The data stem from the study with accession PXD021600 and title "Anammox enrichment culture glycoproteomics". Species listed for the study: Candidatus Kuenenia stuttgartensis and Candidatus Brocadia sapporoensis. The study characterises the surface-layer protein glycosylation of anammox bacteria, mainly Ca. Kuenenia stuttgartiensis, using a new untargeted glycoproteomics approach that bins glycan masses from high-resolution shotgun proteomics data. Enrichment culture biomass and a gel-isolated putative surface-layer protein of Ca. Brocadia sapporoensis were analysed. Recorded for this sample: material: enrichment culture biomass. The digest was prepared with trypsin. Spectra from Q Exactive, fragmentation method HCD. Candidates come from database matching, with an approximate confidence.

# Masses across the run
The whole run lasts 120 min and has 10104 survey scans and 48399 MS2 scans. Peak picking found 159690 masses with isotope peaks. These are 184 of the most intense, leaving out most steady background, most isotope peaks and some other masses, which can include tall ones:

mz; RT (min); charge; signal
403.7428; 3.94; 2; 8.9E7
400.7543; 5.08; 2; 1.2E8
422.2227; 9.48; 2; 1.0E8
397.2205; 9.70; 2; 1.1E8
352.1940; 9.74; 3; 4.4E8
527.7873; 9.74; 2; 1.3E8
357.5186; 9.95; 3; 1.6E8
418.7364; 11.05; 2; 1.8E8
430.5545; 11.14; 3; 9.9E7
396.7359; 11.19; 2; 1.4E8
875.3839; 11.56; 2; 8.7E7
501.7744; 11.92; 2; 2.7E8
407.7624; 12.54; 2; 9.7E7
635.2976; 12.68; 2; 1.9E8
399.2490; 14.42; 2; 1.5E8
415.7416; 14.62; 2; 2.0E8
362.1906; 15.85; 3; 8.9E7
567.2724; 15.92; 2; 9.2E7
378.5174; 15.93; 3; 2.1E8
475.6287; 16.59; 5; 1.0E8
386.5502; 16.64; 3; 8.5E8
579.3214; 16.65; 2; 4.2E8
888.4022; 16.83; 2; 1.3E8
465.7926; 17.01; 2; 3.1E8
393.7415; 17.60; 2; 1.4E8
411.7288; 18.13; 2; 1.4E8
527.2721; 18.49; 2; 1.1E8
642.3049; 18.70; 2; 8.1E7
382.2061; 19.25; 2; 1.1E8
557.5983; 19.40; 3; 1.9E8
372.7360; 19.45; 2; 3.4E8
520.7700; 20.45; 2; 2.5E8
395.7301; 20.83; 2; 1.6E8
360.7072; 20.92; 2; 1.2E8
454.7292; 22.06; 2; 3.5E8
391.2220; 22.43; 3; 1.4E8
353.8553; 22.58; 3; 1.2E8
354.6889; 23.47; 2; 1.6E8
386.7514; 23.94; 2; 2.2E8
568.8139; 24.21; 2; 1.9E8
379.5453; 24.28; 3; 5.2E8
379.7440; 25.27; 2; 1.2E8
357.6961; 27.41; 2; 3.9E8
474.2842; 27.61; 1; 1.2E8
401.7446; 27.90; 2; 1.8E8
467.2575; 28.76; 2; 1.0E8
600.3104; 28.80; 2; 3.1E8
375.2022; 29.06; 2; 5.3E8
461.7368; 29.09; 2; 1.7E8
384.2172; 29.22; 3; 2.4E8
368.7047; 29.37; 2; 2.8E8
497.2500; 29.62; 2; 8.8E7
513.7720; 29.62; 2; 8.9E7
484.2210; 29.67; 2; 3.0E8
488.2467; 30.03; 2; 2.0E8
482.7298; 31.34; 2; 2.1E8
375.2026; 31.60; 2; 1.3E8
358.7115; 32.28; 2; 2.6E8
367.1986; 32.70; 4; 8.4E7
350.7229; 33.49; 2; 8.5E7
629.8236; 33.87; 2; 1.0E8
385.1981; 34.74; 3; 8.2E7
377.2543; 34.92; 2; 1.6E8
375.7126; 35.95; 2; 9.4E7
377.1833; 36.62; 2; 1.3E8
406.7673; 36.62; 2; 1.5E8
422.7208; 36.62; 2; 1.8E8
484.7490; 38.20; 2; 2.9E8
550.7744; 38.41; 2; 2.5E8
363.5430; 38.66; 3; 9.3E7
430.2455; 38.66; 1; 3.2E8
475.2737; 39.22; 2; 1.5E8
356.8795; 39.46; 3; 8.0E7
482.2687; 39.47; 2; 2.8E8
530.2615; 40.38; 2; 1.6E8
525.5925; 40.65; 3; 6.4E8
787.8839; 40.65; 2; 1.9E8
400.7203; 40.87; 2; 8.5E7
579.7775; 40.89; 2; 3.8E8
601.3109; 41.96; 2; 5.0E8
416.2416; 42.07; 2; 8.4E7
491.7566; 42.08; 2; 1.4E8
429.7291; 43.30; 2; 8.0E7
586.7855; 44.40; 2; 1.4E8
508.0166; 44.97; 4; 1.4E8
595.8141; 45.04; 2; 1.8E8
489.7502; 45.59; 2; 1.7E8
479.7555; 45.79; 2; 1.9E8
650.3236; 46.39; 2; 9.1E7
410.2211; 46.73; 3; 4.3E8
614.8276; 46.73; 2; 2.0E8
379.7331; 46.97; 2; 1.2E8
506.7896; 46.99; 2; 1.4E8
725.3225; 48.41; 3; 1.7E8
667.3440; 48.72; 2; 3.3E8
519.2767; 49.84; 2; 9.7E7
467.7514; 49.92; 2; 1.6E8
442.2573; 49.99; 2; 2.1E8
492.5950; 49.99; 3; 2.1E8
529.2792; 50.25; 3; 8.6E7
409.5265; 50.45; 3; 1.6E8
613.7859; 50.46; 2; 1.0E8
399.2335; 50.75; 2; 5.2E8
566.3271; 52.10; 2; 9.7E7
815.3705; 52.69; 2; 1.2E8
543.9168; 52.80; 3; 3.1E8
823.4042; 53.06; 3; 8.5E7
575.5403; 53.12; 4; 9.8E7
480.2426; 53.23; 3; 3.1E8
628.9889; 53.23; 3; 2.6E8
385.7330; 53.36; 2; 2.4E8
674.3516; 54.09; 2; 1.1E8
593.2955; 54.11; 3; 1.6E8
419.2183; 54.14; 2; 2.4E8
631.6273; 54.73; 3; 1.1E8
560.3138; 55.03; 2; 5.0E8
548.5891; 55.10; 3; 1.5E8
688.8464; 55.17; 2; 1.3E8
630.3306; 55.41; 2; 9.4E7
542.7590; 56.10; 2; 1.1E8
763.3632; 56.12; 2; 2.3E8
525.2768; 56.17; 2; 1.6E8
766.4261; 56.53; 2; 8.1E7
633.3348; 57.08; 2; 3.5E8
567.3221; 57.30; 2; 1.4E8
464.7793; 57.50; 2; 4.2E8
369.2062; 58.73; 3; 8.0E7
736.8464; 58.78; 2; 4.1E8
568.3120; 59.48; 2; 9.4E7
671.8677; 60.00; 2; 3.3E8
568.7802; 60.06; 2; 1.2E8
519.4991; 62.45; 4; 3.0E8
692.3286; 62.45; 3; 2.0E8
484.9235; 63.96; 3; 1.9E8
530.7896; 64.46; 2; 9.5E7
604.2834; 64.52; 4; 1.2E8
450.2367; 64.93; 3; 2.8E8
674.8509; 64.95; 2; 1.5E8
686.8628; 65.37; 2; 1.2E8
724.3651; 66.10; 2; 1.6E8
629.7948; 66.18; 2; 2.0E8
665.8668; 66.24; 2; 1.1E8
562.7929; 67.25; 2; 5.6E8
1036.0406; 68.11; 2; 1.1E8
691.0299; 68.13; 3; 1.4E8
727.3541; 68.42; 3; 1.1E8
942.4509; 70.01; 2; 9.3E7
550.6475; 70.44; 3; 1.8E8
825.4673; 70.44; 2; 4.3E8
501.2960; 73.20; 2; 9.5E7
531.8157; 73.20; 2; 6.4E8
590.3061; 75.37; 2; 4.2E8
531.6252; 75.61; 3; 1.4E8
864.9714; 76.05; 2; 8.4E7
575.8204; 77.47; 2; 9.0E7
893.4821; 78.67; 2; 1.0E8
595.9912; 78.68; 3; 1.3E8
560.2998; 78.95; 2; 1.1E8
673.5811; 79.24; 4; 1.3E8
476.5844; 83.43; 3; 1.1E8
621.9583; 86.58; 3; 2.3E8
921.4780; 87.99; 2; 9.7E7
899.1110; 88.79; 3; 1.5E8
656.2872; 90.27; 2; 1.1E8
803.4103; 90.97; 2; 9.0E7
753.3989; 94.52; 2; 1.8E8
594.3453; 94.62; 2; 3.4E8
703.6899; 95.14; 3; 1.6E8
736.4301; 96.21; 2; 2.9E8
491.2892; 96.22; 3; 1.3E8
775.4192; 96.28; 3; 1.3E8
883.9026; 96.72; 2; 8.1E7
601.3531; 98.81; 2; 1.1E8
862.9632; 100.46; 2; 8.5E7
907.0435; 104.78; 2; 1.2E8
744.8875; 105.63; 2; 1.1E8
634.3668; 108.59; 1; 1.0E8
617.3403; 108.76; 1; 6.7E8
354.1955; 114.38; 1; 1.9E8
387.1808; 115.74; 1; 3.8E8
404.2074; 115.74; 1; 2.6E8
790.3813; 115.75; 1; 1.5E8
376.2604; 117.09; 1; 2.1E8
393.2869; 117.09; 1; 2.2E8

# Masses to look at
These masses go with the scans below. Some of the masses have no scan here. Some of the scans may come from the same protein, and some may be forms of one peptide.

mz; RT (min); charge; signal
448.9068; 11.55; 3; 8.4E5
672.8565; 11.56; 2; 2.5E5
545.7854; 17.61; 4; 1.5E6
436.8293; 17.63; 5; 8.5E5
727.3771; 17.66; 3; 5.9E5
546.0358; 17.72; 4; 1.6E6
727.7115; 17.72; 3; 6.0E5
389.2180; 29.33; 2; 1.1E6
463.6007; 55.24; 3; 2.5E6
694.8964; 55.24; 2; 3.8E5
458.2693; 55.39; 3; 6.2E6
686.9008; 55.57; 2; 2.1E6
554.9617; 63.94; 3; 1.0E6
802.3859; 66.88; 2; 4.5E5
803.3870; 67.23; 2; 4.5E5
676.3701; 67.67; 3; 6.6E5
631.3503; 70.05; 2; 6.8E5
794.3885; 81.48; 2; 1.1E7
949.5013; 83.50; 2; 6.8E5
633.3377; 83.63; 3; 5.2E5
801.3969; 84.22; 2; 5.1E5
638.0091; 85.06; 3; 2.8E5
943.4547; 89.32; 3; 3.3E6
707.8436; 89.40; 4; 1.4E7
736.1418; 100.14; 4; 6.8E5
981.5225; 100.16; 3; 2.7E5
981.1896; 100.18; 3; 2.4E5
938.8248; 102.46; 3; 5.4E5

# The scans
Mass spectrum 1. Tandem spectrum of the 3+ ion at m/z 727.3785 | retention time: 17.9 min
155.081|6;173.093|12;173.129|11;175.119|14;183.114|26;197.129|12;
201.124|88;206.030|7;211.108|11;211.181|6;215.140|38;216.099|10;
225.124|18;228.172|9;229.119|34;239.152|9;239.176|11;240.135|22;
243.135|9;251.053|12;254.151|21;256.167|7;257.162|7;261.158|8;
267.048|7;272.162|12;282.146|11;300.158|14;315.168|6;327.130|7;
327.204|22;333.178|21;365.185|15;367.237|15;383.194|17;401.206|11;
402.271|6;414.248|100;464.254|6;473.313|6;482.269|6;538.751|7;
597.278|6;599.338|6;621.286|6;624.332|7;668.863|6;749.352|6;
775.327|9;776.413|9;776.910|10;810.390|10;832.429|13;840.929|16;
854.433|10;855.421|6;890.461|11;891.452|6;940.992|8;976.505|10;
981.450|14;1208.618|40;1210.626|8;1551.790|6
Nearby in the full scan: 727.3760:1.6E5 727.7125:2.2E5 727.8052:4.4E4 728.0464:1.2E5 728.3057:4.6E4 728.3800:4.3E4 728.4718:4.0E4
What each peak is: y3 (333.178) | y5 (624.332) | y7 (854.433) | y10 (1208.618) | y11^2 (668.863) | y13 (1551.790) | y13^2 (776.413) | y14^2 (840.929) | y15^2 (890.461) | y16^2 (940.992) | y17^2 (976.505) | b2 (229.119) | b3 (300.158) | b4 (401.206) | y3-H2O (315.168) | y14-NH3^2 (832.429) | b2-H2O (211.108) | b3-H2O (282.146) | b4-H2O (383.194) | b5-H2O (482.269) | a2 (201.124) | a3 (272.162) | y13^2 13C (776.910)
Shortlist:
- EVATVESQKPEKTEYKGEK | secure
From: SHSP domain-containing protein (KsCSTR_24870, Q1Q418, Kuenenia stuttgartiensis)

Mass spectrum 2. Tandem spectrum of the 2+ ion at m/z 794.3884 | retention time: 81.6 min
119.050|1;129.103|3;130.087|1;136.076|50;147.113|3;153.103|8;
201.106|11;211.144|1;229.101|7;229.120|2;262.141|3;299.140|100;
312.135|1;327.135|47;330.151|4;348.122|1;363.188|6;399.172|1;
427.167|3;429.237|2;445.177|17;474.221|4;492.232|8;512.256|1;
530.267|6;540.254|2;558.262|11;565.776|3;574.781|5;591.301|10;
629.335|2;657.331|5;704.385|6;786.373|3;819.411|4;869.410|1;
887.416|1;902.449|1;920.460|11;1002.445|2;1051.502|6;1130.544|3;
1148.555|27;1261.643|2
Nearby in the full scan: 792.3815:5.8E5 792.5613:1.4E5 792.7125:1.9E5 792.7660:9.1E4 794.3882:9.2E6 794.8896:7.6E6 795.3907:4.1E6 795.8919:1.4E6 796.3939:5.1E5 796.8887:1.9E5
What each peak is: y1 (147.113) | y2 (262.141) | y3 (363.188) | y4 (492.232) | y5 (591.301) | y6 (704.385) | y7 (819.411) | y8 (920.460) | y9 (1051.502) | y10 (1148.555) | y10^2 (574.781) | y11 (1261.643) | b2 (327.135) | y1-H2O (129.103) | y1-NH3 (130.087) | y4-H2O (474.221) | y8-H2O (902.449) | y10-H2O (1130.544) | y10-H2O^2 (565.776) | a2 (299.140) | internal-PM-CO (201.106) | internal-IP (211.144) | internal-PM (229.101) | internal-DI (229.120) | internal-PMT (330.151) | internal-MTD (348.122) | internal-TDIV (429.237) | internal-PMTD (445.177) | internal-PMTDI (558.262) | internal-PMTDIV (657.331) | immonium Y (136.076)
Shortlist:
- YYIPMTDIVETDK | secure
From: SHSP domain-containing protein (KsCSTR_24870, Q1Q418, Kuenenia stuttgartiensis)

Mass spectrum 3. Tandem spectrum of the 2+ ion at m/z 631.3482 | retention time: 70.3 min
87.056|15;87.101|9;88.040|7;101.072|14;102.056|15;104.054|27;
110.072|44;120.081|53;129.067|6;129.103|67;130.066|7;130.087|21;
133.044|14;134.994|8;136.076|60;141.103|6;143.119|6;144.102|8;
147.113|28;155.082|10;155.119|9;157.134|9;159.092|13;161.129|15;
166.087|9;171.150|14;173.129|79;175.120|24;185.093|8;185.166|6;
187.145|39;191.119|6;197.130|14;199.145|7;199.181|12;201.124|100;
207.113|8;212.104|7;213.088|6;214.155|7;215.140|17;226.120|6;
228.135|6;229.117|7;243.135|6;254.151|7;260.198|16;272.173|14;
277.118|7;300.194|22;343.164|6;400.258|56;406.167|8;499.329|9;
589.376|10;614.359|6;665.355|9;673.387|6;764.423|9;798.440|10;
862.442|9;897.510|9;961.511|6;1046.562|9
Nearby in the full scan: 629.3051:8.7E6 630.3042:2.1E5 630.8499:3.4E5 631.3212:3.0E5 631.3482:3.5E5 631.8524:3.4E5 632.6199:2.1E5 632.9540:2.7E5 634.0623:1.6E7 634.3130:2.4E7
What each peak is: y1 (147.113) | y4 (400.258) | y5 (499.329) | y6 (614.359) | y8 (862.442) | y9 (961.511) | b2 (201.124) | b3 (300.194) | y1-H2O (129.103) | y1-NH3 (130.087) | y8-CH4SO (798.440) | y9-CH4SO (897.510) | a2 (173.129) | internal-VPG (254.151) | immonium D (88.040) | immonium M (104.054)
Shortlist:
- SLVVTM(ox)DVPGVK isolated at M+1 | secure
From: SHSP domain-containing protein (KsCSTR_24870, Q1Q418, Kuenenia stuttgartiensis)

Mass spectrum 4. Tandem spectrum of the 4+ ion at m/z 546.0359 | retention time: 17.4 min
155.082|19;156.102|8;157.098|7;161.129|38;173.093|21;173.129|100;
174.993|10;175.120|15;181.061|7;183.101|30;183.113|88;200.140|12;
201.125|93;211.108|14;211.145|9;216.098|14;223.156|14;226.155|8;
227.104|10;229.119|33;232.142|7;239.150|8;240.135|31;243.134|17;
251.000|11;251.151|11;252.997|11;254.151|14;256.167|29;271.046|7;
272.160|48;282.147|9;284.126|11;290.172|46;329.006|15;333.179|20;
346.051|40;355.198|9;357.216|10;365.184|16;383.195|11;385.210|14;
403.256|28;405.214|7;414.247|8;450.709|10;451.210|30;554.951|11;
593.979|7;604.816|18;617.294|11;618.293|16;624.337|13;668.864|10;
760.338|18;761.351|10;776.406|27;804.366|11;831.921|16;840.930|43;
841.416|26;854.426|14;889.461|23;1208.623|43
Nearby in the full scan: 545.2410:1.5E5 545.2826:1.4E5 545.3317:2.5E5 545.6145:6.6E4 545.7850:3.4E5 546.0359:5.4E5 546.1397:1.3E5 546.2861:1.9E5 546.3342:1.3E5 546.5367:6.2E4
What each peak is: y3 (333.179) | y5 (624.337) | y7 (854.426) | y10 (1208.623) | y10^2 (604.816) | y11^2 (668.864) | y13^2 (776.406) | y14^2 (840.930) | y15^3 (593.979) | b2 (229.119) | y14-H2O^2 (831.921) | b2-H2O (211.108) | b3-H2O (282.147) | b4-H2O (383.195) | a2 (201.125) | a3 (272.160) | internal-KPE (355.198)
Shortlist:
- EVATVESQKPEKTEYKGEK isolated at M+1 | secure
From: SHSP domain-containing protein (KsCSTR_24870, Q1Q418, Kuenenia stuttgartiensis)

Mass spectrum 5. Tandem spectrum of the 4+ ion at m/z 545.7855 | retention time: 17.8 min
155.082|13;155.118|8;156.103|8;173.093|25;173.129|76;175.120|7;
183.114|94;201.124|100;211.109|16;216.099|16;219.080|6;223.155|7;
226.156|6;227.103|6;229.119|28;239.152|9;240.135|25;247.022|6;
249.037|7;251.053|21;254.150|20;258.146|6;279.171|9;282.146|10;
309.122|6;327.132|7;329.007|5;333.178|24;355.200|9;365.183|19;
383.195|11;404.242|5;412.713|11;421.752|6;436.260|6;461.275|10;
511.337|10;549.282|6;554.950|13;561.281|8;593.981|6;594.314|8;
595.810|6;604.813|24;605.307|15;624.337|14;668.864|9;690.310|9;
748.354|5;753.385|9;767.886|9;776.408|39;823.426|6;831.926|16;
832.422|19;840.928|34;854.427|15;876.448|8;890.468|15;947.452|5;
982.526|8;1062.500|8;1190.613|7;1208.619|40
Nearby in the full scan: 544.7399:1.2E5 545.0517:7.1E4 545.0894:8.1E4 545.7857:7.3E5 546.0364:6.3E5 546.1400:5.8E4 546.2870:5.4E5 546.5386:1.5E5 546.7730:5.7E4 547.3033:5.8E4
Same neutral mass as scan 1, in a different charge state and at about the same time. Recurring here: that scan's y3, y5, y7, y10, y11^2, y13^2, y14^2 and y15^2.
What each peak is: y3 (333.178) | y4 (461.275) | y5 (624.337) | y6 (753.385) | y7 (854.427) | y8 (982.526) | y10 (1208.619) | y10^2 (604.813) | y11^2 (668.864) | y13^2 (776.408) | y14^2 (840.928) | y15^2 (890.468) | y15^3 (593.981) | b2 (229.119) | y2-H2O (258.146) | y10-H2O (1190.613) | y10-H2O^2 (595.810) | y13-NH3^2 (767.886) | y14-H2O^2 (831.926) | y14-NH3^2 (832.422) | b2-H2O (211.109) | b3-H2O (282.146) | b4-H2O (383.195) | a2 (201.124) | internal-AT-H2O (155.082) | internal-AT (173.093) | internal-SQ (216.099) | internal-KP (226.156) | internal-PE (227.103) | internal-KPE (355.200) | internal-PEKTEY (748.354) | y15^3 13C (594.314)
Shortlist:
- EVATVESQKPEKTEYKGEK | secure
From: SHSP domain-containing protein (KsCSTR_24870, Q1Q418, Kuenenia stuttgartiensis)

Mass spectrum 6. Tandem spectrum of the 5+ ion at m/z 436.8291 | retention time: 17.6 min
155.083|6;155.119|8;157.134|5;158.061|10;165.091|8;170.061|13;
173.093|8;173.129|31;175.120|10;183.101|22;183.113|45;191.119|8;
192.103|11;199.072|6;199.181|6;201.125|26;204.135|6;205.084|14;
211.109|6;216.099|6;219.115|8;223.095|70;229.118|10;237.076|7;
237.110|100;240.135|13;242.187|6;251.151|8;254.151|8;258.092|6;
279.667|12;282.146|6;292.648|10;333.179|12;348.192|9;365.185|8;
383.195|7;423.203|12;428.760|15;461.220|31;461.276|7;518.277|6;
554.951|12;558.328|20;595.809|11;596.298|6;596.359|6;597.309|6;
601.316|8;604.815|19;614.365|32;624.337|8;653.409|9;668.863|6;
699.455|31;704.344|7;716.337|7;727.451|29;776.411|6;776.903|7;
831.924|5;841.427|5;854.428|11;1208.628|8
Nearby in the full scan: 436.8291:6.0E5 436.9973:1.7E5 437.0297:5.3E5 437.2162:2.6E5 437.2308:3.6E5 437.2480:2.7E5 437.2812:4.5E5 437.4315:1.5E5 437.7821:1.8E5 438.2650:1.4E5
The same neutral mass as scan 5, in a different charge state and at about the same time. Shared peaks include that scan's y3, y4, y5, y7, y10, y10^2, y11^2 and y13^2.
What each peak is: y3 (333.179) | y4 (461.276) | y5 (624.337) | y7 (854.428) | y10 (1208.628) | y10^2 (604.815) | y11^2 (668.863) | y13^2 (776.411) | b2 (229.118) | b7 (716.337) | y10-H2O^2 (595.809) | y10-NH3^2 (596.298) | y14-H2O^2 (831.924) | b2-H2O (211.109) | b3-H2O (282.146) | b4-H2O (383.195) | a2 (201.125)
Shortlist:
- EVATVESQKPEKTEYKGEK | secure
From: SHSP domain-containing protein (KsCSTR_24870, Q1Q418, Kuenenia stuttgartiensis)

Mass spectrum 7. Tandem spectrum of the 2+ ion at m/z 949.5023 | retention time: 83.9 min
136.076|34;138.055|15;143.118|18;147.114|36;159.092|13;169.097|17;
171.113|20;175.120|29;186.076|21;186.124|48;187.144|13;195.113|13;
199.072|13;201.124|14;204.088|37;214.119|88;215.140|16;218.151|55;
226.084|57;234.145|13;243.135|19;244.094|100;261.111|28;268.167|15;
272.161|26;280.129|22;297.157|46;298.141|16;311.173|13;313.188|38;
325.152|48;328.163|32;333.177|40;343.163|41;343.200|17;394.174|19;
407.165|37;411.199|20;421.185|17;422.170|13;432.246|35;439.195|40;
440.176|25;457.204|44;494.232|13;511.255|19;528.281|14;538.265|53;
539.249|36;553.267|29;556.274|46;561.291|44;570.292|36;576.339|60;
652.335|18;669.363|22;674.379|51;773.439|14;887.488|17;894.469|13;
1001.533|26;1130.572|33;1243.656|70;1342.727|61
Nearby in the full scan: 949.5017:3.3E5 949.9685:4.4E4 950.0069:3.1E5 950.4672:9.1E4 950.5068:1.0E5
What each peak is: y1 (147.114) | y2 (218.151) | y3 (333.177) | y4 (432.246) | y5 (561.291) | y6 (674.379) | y7 (773.439) | y8 (887.488) | y9 (1001.533) | y10 (1130.572) | y11 (1243.656) | y12 (1342.727) | b2 (244.094) | b3 (343.163) | b4 (457.204) | b5 (556.274) | y2-NH3 (201.124) | b2-H2O (226.084) | b3-H2O (325.152) | b4-H2O (439.195) | b4-NH3 (440.176) | b5-H2O (538.265) | b5-NH3 (539.249) | a5 (528.281) | internal-NV-CO (186.124) | internal-NV (214.119) | internal-LE-CO (215.140) | internal-LE (243.135) | internal-VNV (313.188) | internal-NVN (328.163)
Shortlist:
- ENVNVVLENNVLEVDAK | secure
From: SHSP domain-containing protein (KsCSTR_24870, Q1Q418, Kuenenia stuttgartiensis)

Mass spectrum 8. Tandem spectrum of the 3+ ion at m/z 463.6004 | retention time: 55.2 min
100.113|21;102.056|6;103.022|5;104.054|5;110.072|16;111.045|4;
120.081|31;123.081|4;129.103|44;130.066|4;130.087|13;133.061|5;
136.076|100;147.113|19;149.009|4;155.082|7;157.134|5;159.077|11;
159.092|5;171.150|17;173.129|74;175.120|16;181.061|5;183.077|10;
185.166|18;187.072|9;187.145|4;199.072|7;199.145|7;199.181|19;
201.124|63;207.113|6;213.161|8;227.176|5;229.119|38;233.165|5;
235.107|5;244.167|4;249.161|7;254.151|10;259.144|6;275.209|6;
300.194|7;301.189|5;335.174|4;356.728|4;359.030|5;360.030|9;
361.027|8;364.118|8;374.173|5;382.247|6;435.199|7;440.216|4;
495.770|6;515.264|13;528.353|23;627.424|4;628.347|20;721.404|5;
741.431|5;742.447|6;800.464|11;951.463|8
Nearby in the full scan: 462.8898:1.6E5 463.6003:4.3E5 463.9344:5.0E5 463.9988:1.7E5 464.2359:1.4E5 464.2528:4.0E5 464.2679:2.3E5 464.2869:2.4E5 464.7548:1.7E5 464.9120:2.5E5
What each peak is: y1 (147.113) | y2 (275.209) | y5 (528.353) | y6 (627.424) | y7 (742.447) | y9^2 (495.770) | b2 (201.124) | b3 (300.194) | y1-H2O (129.103) | y1-NH3 (130.087) | a2 (173.129) | internal-VPG (254.151) | internal-TM(ox)D (364.118) | internal-PGVK (382.247) | immonium M (104.054)
Shortlist:
- SLVVTM(ox)DVPGVKK | secure
From: SHSP domain-containing protein (KsCSTR_24870, Q1Q418, Kuenenia stuttgartiensis)

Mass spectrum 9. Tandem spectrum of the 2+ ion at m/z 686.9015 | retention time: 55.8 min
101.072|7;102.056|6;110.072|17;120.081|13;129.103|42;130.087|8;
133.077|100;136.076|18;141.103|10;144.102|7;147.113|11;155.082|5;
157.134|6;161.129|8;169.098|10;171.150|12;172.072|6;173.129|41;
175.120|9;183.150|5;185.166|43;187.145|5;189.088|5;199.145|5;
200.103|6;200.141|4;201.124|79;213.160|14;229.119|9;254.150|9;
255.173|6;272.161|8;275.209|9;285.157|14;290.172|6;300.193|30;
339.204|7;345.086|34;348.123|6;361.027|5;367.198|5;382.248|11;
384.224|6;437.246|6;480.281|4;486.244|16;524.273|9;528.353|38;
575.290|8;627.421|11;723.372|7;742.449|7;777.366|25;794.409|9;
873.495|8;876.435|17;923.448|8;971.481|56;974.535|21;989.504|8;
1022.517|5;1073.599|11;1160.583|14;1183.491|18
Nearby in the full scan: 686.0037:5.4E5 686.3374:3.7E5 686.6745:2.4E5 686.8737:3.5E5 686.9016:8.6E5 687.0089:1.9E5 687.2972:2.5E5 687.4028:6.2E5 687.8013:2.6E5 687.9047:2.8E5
Relative to scan 8, this peptide measures about 15.99 Da lighter. Recurring here: scan 8's b2, b3, y1, y2, y5, y6 and y7.
What each peak is: y1 (147.113) | y2 (275.209) | y5 (528.353) | y6 (627.421) | y7 (742.449) | y8 (873.495) | y8^2 (437.246) | y9 (974.535) | y10 (1073.599) | b2 (201.124) | b3 (300.193) | y1-H2O (129.103) | y1-NH3 (130.087) | a2 (173.129) | internal-VPG (254.150) | internal-TMD (348.123) | internal-PGVK (382.248)
Shortlist:
- SLVVTMDVPGVKK | secure
From: SHSP domain-containing protein (KsCSTR_24870, Q1Q418, Kuenenia stuttgartiensis)

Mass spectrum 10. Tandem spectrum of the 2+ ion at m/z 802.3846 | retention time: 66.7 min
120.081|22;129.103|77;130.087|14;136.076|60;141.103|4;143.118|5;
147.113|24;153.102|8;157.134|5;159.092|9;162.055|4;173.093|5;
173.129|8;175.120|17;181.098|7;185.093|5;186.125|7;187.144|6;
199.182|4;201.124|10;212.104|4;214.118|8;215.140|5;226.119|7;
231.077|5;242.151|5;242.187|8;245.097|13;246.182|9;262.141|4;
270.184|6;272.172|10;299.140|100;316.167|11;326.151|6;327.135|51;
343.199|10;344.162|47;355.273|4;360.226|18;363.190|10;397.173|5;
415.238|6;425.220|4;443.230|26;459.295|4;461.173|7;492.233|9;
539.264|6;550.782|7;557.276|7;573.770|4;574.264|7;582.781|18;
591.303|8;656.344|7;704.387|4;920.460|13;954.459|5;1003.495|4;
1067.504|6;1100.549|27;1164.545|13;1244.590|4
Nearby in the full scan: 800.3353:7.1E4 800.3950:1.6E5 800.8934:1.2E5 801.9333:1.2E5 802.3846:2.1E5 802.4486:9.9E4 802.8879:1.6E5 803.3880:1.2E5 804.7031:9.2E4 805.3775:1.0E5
Compared with scan 2, the neutral mass is about 15.99 Da heavier. Recurring here: that scan's b2, y1, y2, y3, y4, y5, y6 and y8. Moved by the same mass, divided by the ion's charge: that scan's y9 to 1067.504, y10 to 1164.545, y10^2 to 582.781.
What each peak is: y1 (147.113) | y2 (262.141) | y3 (363.190) | y4 (492.233) | y5 (591.303) | y6 (704.387) | y8 (920.460) | y9 (1067.504) | y10 (1164.545) | y10^2 (582.781) | b2 (327.135) | y1-H2O (129.103) | y1-NH3 (130.087) | y9-CH4SO (1003.495) | y10-CH4SO (1100.549) | y10-CH4SO^2 (550.782) | y10-H2O^2 (573.770) | a2 (299.140) | internal-PM(ox) (245.097) | internal-PM(ox)TD (461.173) | immonium Y (136.076)
Shortlist:
- YYIPM(ox)TDIVETDK | secure
From: SHSP domain-containing protein (KsCSTR_24870, Q1Q418, Kuenenia stuttgartiensis)

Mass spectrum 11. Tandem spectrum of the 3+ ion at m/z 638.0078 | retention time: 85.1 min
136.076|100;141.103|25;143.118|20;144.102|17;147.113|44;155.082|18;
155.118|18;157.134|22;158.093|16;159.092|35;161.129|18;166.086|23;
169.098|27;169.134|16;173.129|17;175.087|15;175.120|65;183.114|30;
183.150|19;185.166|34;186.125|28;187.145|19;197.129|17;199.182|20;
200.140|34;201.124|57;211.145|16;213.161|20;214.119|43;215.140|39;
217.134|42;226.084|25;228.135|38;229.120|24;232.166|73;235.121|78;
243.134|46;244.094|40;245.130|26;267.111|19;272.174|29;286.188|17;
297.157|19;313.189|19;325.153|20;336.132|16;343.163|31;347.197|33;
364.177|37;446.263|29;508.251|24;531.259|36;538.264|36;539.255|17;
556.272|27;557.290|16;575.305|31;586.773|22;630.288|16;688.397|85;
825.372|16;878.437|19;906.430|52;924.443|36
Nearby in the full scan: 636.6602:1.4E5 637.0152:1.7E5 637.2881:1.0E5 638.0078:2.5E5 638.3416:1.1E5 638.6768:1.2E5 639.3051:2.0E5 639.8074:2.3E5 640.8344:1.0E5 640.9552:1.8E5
What each peak is: none made
Shortlist: unidentified

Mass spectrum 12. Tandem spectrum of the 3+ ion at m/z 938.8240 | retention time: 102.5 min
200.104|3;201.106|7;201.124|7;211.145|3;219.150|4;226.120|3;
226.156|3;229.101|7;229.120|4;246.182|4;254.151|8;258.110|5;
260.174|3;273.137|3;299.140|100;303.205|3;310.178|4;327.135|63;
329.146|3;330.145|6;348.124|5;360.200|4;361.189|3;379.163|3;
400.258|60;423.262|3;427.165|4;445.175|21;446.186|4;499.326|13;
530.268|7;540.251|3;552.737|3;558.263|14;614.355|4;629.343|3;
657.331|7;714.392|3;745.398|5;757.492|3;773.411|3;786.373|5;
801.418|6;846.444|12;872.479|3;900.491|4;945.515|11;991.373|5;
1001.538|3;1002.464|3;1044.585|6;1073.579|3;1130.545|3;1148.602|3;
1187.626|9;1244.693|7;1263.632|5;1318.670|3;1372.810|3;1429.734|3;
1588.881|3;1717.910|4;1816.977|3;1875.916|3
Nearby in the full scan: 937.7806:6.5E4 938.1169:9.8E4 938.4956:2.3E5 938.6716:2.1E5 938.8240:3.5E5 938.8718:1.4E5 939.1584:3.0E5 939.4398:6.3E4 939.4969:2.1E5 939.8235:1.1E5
What each peak is: y2 (246.182) | y3 (303.205) | y4 (400.258) | y5 (499.326) | y6 (614.355) | y7 (745.398) | y8 (846.444) | y9 (945.515) | y10 (1044.585) | y12 (1244.693) | y13 (1372.810) | y15 (1588.881) | y16 (1717.910) | y17 (1816.977) | y20^2 (1073.579) | y22^2 (1187.626) | b2 (327.135) | y17-NH3^2 (900.491) | a2 (299.140) | internal-PM-CO (201.106) | internal-SL (201.124) | internal-IP (211.145) | internal-PM (229.101) | internal-DI (229.120) | internal-VPG (254.151) | internal-MTD (348.124) | internal-PMTD (445.175) | internal-PMTDI (558.263) | internal-PMTDIV (657.331)
Shortlist:
- YYIPMTDIVETDKSLVVTMDVPGVK isolated at M+1 | secure
From: SHSP domain-containing protein (KsCSTR_24870, Q1Q418, Kuenenia stuttgartiensis)

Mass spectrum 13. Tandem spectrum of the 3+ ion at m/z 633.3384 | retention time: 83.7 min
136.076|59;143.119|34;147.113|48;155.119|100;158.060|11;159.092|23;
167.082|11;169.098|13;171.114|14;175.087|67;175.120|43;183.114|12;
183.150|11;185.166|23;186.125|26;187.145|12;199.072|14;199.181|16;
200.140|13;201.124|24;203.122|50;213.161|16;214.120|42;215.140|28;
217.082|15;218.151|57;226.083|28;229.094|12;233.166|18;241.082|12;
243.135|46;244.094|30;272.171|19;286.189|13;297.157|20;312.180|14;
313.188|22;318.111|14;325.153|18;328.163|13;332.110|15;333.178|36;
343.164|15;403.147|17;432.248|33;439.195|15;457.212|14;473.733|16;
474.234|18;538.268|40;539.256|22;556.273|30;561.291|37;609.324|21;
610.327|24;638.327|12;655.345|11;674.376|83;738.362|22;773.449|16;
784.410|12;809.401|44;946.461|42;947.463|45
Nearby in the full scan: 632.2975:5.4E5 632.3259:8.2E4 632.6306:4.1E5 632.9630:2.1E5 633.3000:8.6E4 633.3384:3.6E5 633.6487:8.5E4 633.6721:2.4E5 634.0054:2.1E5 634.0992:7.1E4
Same neutral mass as scan 7, at another charge and at about the same time. Shared peaks include that scan's b5, y1, y2, y3, y4, y5, y6 and y7.
What each peak is: y1 (147.113) | y2 (218.151) | y3 (333.178) | y4 (432.248) | y5 (561.291) | y6 (674.376) | y7 (773.449) | b2 (244.094) | b3 (343.164) | b4 (457.212) | b5 (556.273) | b6 (655.345) | y2-H2O (200.140) | y2-NH3 (201.124) | b2-H2O (226.083) | b3-H2O (325.153) | b4-H2O (439.195) | b5-H2O (538.268) | internal-VNV (313.188) | internal-NVN (328.163)
Shortlist:
- ENVNVVLENNVLEVDAK | secure
From: SHSP domain-containing protein (KsCSTR_24870, Q1Q418, Kuenenia stuttgartiensis)

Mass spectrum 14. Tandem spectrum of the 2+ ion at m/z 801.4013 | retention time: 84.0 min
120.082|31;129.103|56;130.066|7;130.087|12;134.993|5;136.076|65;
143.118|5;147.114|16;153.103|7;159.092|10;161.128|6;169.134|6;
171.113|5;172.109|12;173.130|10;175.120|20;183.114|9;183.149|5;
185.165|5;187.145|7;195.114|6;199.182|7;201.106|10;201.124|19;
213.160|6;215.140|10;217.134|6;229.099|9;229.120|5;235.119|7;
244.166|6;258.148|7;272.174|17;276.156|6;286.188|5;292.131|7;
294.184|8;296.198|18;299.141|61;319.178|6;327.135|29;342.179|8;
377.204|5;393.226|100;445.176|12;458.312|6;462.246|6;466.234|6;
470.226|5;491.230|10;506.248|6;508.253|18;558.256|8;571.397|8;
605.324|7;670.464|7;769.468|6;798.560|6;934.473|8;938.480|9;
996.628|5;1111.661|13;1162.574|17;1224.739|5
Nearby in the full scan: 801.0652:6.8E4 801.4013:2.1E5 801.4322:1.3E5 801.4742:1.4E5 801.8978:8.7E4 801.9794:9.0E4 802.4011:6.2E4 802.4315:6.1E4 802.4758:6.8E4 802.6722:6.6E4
What each peak is: none made
Shortlist: unknown

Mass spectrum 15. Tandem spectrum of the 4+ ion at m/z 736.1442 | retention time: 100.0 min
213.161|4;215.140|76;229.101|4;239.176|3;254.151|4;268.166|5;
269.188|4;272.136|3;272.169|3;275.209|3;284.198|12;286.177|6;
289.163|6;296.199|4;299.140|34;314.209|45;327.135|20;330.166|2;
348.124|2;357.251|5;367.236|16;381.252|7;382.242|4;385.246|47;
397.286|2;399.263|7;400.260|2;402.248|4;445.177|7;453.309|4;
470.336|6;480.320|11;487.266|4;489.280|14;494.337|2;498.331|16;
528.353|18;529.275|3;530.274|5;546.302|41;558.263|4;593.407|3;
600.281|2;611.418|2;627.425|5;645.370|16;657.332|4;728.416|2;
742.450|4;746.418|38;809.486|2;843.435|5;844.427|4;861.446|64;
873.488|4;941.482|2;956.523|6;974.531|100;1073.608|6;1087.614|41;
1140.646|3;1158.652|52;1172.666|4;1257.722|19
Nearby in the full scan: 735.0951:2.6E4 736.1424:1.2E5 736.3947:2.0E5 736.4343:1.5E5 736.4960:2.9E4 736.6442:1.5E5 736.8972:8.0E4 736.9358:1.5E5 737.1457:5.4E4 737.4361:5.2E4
Compared with scan 9, this peptide measures about 1568.76 Da heavier. The peaks in common include that scan's y2, y5, y6, y7, y8, y9 and y10.
What each peak is: y2 (275.209) | y5 (528.353) | y6 (627.425) | y7 (742.450) | y8 (873.488) | y9 (974.531) | y10 (1073.608) | y11 (1172.666) | b2 (327.135) | y3-NH3 (357.251) | y9-H2O (956.523) | a2 (299.140) | internal-VPG (254.151) | internal-TDI (330.166) | internal-MTD (348.124) | internal-SLVV (399.263) | internal-PMTD (445.177) | internal-PMTDI (558.263) | internal-PMTDIV (657.332)
Shortlist:
- YYIPMTDIVETDKSLVVTMDVPGVKK | probable
From: SHSP domain-containing protein (KsCSTR_24870, Q1Q418, Kuenenia stuttgartiensis)
Probable second peptide in the scan: TLVAILDTVGSINR, 2+, precursor 736.43. Ions: b2 (215.140) | y2 (289.163) | b3 (314.209) | b4 (385.246) | y3 (402.248) | y4 (489.280) | b5 (498.331) | y5 (546.302) | b6 (611.418) | y6 (645.370) | y7 (746.418) | y8 (861.446) | y10 (1087.614) | y11 (1158.652) | y12 (1257.722)

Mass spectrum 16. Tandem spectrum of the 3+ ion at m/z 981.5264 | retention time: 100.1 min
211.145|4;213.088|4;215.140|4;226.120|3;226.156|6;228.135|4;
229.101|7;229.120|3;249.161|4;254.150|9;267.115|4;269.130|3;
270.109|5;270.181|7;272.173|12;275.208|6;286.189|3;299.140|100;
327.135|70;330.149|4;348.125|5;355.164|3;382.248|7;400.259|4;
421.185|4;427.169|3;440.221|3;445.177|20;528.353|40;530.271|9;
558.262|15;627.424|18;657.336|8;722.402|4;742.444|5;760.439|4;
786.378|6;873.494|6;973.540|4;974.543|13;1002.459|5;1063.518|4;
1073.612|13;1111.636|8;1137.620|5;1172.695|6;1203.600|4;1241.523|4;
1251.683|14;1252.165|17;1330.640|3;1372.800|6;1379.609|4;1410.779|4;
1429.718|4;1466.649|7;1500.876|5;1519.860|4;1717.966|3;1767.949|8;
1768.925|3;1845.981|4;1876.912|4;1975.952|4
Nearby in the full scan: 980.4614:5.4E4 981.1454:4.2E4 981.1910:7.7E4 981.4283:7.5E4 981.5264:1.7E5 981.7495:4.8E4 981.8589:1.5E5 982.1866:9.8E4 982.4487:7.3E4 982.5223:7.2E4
What each peak is: y2 (275.208) | y5 (528.353) | y6 (627.424) | y7 (742.444) | y8 (873.494) | y9 (974.543) | y10 (1073.612) | y11 (1172.695) | y13 (1372.800) | y14 (1500.876) | y17 (1845.981) | y21^2 (1137.620) | y23^2 (1251.683) | b2 (327.135) | b3 (440.221) | a2 (299.140) | internal-IP (211.145) | internal-PM (229.101) | internal-DI (229.120) | internal-VPG (254.150) | internal-PMT (330.149) | internal-MTD (348.125) | internal-PGVK (382.248) | internal-PMTD (445.177) | internal-PMTDI (558.262) | internal-PMTDIV (657.336)
Shortlist:
- YYIPMTDIVETDKSLVVTMDVPGVKK isolated at M+1 | secure
From: SHSP domain-containing protein (KsCSTR_24870, Q1Q418, Kuenenia stuttgartiensis)

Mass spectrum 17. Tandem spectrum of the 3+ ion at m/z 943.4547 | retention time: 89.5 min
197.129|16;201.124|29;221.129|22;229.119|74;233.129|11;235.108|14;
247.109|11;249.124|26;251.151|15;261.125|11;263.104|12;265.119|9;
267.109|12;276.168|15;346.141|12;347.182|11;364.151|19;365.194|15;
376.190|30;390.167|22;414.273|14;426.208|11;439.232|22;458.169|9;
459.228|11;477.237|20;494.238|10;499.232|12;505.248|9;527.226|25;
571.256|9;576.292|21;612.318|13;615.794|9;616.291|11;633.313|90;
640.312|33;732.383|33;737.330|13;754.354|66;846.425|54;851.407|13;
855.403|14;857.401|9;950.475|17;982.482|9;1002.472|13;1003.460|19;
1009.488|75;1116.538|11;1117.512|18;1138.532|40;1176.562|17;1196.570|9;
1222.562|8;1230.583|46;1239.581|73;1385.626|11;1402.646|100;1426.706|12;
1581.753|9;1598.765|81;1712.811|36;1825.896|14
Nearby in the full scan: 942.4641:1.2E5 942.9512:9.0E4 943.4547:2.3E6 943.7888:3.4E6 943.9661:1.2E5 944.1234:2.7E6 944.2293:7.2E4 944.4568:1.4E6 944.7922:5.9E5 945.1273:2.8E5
What each peak is: y2 (276.168) | y3 (439.232) | y4 (576.292) | y5 (633.313) | y6 (732.383) | y7 (846.425) | y8 (1009.488) | y8^2 (505.248) | y9 (1138.532) | y10 (1239.581) | y11 (1402.646) | y13 (1598.765) | y14 (1712.811) | y15 (1825.896) | y19^2 (1176.562) | b2 (229.119) | b3 (376.190) | b4 (477.237) | b8 (1003.460) | b9 (1116.538) | b10 (1230.583) | b10^2 (615.794) | b12 (1426.706) | y5-NH3 (616.291) | y10-NH3 (1222.562) | y11-NH3 (1385.626) | y13-NH3 (1581.753) | b4-H2O (459.228) | a2 (201.124) | internal-PV (197.129) | internal-FT-CO (221.129) | internal-PY-CO (233.129) | internal-DF-CO (235.108) | internal-YT-H2O (247.109) | internal-FT (249.124) | internal-HL (251.151) | internal-PY (261.125) | internal-DF (263.104) | internal-YT (265.119) | internal-EH (267.109) | internal-DFT-H2O (346.141) | internal-DFT (364.151) | internal-HLN (365.194) | internal-PYE (390.167) | internal-EHLN (494.238) | internal-PYEH (527.226) | internal-PYEHL (640.312) | internal-PYEHLN (754.354)
Shortlist:
- IDFTPYEHLNPVYTEYNVGHYTR | secure
From: SHSP domain-containing protein (KsCSTR_24870, Q1Q418, Kuenenia stuttgartiensis)

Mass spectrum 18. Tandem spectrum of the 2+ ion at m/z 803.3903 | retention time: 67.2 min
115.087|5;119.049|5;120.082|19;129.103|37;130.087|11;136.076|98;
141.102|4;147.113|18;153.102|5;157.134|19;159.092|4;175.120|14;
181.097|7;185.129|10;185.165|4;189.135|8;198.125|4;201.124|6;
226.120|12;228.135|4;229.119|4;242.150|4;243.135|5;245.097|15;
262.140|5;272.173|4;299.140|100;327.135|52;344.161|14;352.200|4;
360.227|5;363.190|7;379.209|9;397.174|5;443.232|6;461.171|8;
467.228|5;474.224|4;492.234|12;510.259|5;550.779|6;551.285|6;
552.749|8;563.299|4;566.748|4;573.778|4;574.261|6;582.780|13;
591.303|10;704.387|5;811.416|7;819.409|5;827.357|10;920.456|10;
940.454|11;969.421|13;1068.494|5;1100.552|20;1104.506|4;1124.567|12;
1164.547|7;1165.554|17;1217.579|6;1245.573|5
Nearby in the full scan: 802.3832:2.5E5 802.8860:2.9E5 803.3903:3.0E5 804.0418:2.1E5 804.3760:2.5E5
What each peak is: y1 (147.113) | y2 (262.140) | y3 (363.190) | y4 (492.234) | y5 (591.303) | y6 (704.387) | y7 (819.409) | y8 (920.456) | y10 (1164.547) | y10^2 (582.780) | b2 (327.135) | y1-H2O (129.103) | y1-NH3 (130.087) | y4-H2O (474.224) | y10-CH4SO (1100.552) | y10-CH4SO^2 (550.779) | y10-H2O^2 (573.778) | a2 (299.140) | internal-DI-CO (201.124) | internal-DI (229.119) | internal-PM(ox) (245.097) | internal-PM(ox)TD (461.171) | internal-PM(ox)TDI (574.261) | immonium Y (136.076) | y10-CH4SO^2 13C (551.285) | y10 13C (1165.554)
Shortlist:
- YYIPM(ox)TDIVETDK isolated at M+2 | secure
From: SHSP domain-containing protein (KsCSTR_24870, Q1Q418, Kuenenia stuttgartiensis)

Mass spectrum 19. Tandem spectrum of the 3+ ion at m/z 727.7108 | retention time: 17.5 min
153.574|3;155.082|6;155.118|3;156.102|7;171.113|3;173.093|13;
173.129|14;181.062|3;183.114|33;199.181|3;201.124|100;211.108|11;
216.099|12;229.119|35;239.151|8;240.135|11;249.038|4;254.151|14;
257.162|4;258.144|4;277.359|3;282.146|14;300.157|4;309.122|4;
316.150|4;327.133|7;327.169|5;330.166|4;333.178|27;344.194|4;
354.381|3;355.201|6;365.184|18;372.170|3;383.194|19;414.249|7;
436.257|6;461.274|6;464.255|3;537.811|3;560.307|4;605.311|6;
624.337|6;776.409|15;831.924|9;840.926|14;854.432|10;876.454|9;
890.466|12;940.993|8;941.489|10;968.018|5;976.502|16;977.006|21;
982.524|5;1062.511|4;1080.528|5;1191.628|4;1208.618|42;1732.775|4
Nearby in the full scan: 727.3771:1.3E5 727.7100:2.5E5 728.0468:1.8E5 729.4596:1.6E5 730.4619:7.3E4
What each peak is: y3 (333.178) | y4 (461.274) | y5 (624.337) | y7 (854.432) | y8 (982.524) | y10 (1208.618) | y13^2 (776.409) | y14^2 (840.926) | y15^2 (890.466) | y16^2 (940.993) | y17^2 (976.502) | b2 (229.119) | b3 (300.157) | y2-H2O (258.144) | y3-NH3 (316.150) | y14-H2O^2 (831.924) | b2-H2O (211.108) | b3-H2O (282.146) | b4-H2O (383.194) | a2 (201.124) | internal-AT-H2O (155.082) | internal-VA (171.113) | internal-AT (173.093) | internal-SQ (216.099) | internal-QK (257.162) | internal-TVE (330.166) | internal-SQK (344.194) | internal-KPE (355.201) | y16^2 13C (941.489) | y17^2 13C (977.006)
Shortlist:
- EVATVESQKPEKTEYKGEK isolated at M+1 | secure
From: SHSP domain-containing protein (KsCSTR_24870, Q1Q418, Kuenenia stuttgartiensis)

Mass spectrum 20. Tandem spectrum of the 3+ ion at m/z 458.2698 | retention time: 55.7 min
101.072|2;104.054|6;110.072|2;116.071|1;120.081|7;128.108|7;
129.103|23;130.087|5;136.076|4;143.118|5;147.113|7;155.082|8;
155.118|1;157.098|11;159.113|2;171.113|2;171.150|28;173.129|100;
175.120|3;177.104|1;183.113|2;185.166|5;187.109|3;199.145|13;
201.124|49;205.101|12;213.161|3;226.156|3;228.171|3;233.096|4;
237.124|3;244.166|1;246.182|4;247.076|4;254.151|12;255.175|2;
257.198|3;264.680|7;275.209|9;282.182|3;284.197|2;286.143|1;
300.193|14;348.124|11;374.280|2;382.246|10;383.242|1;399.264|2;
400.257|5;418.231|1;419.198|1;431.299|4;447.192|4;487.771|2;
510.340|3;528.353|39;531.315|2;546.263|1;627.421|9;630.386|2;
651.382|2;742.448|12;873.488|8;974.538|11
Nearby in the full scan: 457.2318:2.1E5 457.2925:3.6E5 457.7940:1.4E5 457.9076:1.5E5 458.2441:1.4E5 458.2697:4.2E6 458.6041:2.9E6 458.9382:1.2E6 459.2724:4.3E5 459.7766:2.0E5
Same neutral mass as scan 9, in a different charge state and at about the same time. Recurring here: that scan's b3, y1, y2, y5, y6, y7, y8 and y9.
What each peak is: y1 (147.113) | y2 (275.209) | y3 (374.280) | y4 (431.299) | y5 (528.353) | y5^2 (264.680) | y6 (627.421) | y7 (742.448) | y8 (873.488) | y9 (974.538) | y9^2 (487.771) | b2 (201.124) | b3 (300.193) | b4 (399.264) | y1-H2O (129.103) | y1-NH3 (130.087) | y2-H2O (257.198) | b2-H2O (183.113) | b3-H2O (282.182) | a2 (173.129) | internal-PG (155.082) | internal-GV (157.098) | internal-VV-CO (171.150) | internal-LV-CO (185.166) | internal-VV (199.145) | internal-TM-CO (205.101) | internal-LV (213.161) | internal-VK (228.171) | internal-TM (233.096) | internal-MD (247.076) | internal-VPG (254.151) | internal-TMD (348.124) | internal-PGVK (382.246) | internal-VTMD (447.192) | immonium M (104.054)
Shortlist:
- SLVVTMDVPGVKK | secure
From: SHSP domain-containing protein (KsCSTR_24870, Q1Q418, Kuenenia stuttgartiensis)

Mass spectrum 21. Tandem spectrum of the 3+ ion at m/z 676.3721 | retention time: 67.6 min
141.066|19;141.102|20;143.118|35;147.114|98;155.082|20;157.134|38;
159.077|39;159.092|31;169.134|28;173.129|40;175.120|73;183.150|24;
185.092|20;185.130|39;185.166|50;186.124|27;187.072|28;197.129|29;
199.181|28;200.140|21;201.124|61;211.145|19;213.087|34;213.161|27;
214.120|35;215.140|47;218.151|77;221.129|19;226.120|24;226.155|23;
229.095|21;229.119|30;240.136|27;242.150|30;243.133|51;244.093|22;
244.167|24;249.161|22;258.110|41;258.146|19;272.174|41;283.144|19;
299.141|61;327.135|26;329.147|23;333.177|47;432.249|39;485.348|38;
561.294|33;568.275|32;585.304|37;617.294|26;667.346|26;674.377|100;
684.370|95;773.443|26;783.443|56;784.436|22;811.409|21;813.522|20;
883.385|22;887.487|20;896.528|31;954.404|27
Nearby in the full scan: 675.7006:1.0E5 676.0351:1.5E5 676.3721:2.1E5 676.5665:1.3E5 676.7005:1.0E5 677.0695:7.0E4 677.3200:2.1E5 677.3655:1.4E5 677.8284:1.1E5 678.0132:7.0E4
What each peak is: y1 (147.114) | y2 (218.151) | y3 (333.177) | y4 (432.249) | y5 (561.294) | y6 (674.377) | y7 (773.443) | y8 (887.487) | b2 (258.146) | b5 (585.304) | b6 (684.370) | b7 (783.443) | b8 (896.528) | y2-H2O (200.140) | y2-NH3 (201.124) | b2-H2O (240.136) | b5-NH3 (568.275) | b6-NH3 (667.346)
Shortlist:
- KENVNVVLENNVLEVDAK isolated at M+1 | secure
From: SHSP domain-containing protein (KsCSTR_24870, Q1Q418, Kuenenia stuttgartiensis)

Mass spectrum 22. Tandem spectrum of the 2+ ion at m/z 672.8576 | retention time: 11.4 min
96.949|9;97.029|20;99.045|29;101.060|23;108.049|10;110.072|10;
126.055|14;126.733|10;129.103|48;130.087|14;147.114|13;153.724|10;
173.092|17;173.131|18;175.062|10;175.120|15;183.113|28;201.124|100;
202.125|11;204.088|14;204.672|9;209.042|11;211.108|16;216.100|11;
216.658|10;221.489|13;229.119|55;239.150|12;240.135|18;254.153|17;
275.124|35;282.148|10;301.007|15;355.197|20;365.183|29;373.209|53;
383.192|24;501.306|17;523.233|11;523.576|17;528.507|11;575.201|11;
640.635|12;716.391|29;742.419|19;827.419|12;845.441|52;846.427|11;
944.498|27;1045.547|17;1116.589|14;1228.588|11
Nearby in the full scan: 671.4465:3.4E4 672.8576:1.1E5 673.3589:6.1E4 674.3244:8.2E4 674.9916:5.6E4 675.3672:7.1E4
Relative to scan 5, this peptide measures about 835.41 Da lighter. Recurring here: scan 5's b2. Moved by the same mass: scan 5's y8 to 147.114 (y1 here), y10 to 373.209 (y3 here).
What each peak is: y1 (147.114) | y3 (373.209) | y4 (501.306) | y6 (716.391) | y7 (845.441) | y8 (944.498) | y9 (1045.547) | y10 (1116.589) | b2 (229.119) | y1-H2O (129.103) | y1-NH3 (130.087) | y3-H2O (355.197) | y7-H2O (827.419) | b2-H2O (211.108) | b3-H2O (282.148) | b4-H2O (383.192) | a2 (201.124) | internal-AT (173.092) | internal-SQ (216.100)
Shortlist:
- EVATVESQKPEK | secure
From: SHSP domain-containing protein (KsCSTR_24870, Q1Q418, Kuenenia stuttgartiensis)

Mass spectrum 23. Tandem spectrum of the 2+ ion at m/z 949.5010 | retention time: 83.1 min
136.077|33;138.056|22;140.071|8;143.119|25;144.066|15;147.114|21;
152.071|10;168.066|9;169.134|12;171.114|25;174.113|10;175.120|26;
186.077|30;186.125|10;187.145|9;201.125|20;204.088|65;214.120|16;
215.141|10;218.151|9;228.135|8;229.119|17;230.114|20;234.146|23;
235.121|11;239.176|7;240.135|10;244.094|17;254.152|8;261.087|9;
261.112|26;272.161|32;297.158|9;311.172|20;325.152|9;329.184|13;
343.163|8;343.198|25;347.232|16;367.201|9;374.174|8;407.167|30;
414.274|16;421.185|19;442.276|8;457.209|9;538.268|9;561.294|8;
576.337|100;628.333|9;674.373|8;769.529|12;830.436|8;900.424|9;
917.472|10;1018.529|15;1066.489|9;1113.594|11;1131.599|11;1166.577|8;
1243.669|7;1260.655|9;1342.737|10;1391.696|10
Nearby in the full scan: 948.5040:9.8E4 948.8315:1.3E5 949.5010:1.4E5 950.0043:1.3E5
The same precursor as scan 7. Shared peaks include scan 7's b3, b4, y1, y2, y5, y6, y11 and y12.
What each peak is: y1 (147.114) | y2 (218.151) | y5 (561.294) | y6 (674.373) | y11 (1243.669) | y12 (1342.737) | b2 (244.094) | b3 (343.163) | b4 (457.209) | y2-NH3 (201.125) | b3-H2O (325.152) | b5-H2O (538.268)
Shortlist:
- ENVNVVLENNVLEVDAK | probable
From: SHSP domain-containing protein (KsCSTR_24870, Q1Q418, Kuenenia stuttgartiensis)

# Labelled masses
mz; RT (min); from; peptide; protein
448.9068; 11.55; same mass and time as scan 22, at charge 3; EVATVESQKPEK; SHSP domain-containing protein (Q1Q418)
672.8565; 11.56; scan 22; EVATVESQKPEK; SHSP domain-containing protein (Q1Q418)
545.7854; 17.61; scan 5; EVATVESQKPEKTEYKGEK; SHSP domain-containing protein (Q1Q418)
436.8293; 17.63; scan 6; EVATVESQKPEKTEYKGEK; SHSP domain-containing protein (Q1Q418)
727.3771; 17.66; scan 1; EVATVESQKPEKTEYKGEK; SHSP domain-containing protein (Q1Q418)
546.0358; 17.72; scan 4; EVATVESQKPEKTEYKGEK isolated at M+1; SHSP domain-containing protein (Q1Q418)
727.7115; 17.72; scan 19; EVATVESQKPEKTEYKGEK isolated at M+1; SHSP domain-containing protein (Q1Q418)
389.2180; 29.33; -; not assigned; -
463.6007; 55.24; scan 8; SLVVTM(ox)DVPGVKK; SHSP domain-containing protein (Q1Q418)
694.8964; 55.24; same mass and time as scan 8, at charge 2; SLVVTM(ox)DVPGVKK; SHSP domain-containing protein (Q1Q418)
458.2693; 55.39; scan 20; SLVVTMDVPGVKK; SHSP domain-containing protein (Q1Q418)
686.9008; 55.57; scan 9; SLVVTMDVPGVKK; SHSP domain-containing protein (Q1Q418)
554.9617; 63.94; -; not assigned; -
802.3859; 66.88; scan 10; YYIPM(ox)TDIVETDK; SHSP domain-containing protein (Q1Q418)
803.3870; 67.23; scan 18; YYIPM(ox)TDIVETDK isolated at M+2; SHSP domain-containing protein (Q1Q418)
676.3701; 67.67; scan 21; KENVNVVLENNVLEVDAK isolated at M+1; SHSP domain-containing protein (Q1Q418)
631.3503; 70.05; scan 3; SLVVTM(ox)DVPGVK isolated at M+1; SHSP domain-containing protein (Q1Q418)
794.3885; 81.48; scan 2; YYIPMTDIVETDK; SHSP domain-containing protein (Q1Q418)
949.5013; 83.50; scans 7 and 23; ENVNVVLENNVLEVDAK; SHSP domain-containing protein (Q1Q418)
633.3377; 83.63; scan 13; ENVNVVLENNVLEVDAK; SHSP domain-containing protein (Q1Q418)
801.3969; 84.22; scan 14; not assigned; -
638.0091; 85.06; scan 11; not assigned; -
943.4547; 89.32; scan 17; IDFTPYEHLNPVYTEYNVGHYTR; SHSP domain-containing protein (Q1Q418)
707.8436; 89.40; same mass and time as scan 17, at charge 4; IDFTPYEHLNPVYTEYNVGHYTR; SHSP domain-containing protein (Q1Q418)
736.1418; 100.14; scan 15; YYIPMTDIVETDKSLVVTMDVPGVKK; SHSP domain-containing protein (Q1Q418)
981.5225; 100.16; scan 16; YYIPMTDIVETDKSLVVTMDVPGVKK isolated at M+1; SHSP domain-containing protein (Q1Q418)
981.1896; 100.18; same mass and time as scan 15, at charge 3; YYIPMTDIVETDKSLVVTMDVPGVKK; SHSP domain-containing protein (Q1Q418)
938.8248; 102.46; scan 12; YYIPMTDIVETDKSLVVTMDVPGVK isolated at M+1; SHSP domain-containing protein (Q1Q418)

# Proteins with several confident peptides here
- Scans 1, 2, 3, 4, 5, 6, 7, 8, 9, 10, 12, 13, 15, 16, 17, 18, 19, 20, 21, 22 and 23: 10 peptides of SHSP domain-containing protein (KsCSTR_24870, Q1Q418, Kuenenia stuttgartiensis). These scans cover residues 7-25 and 31-96 of its 136 residues.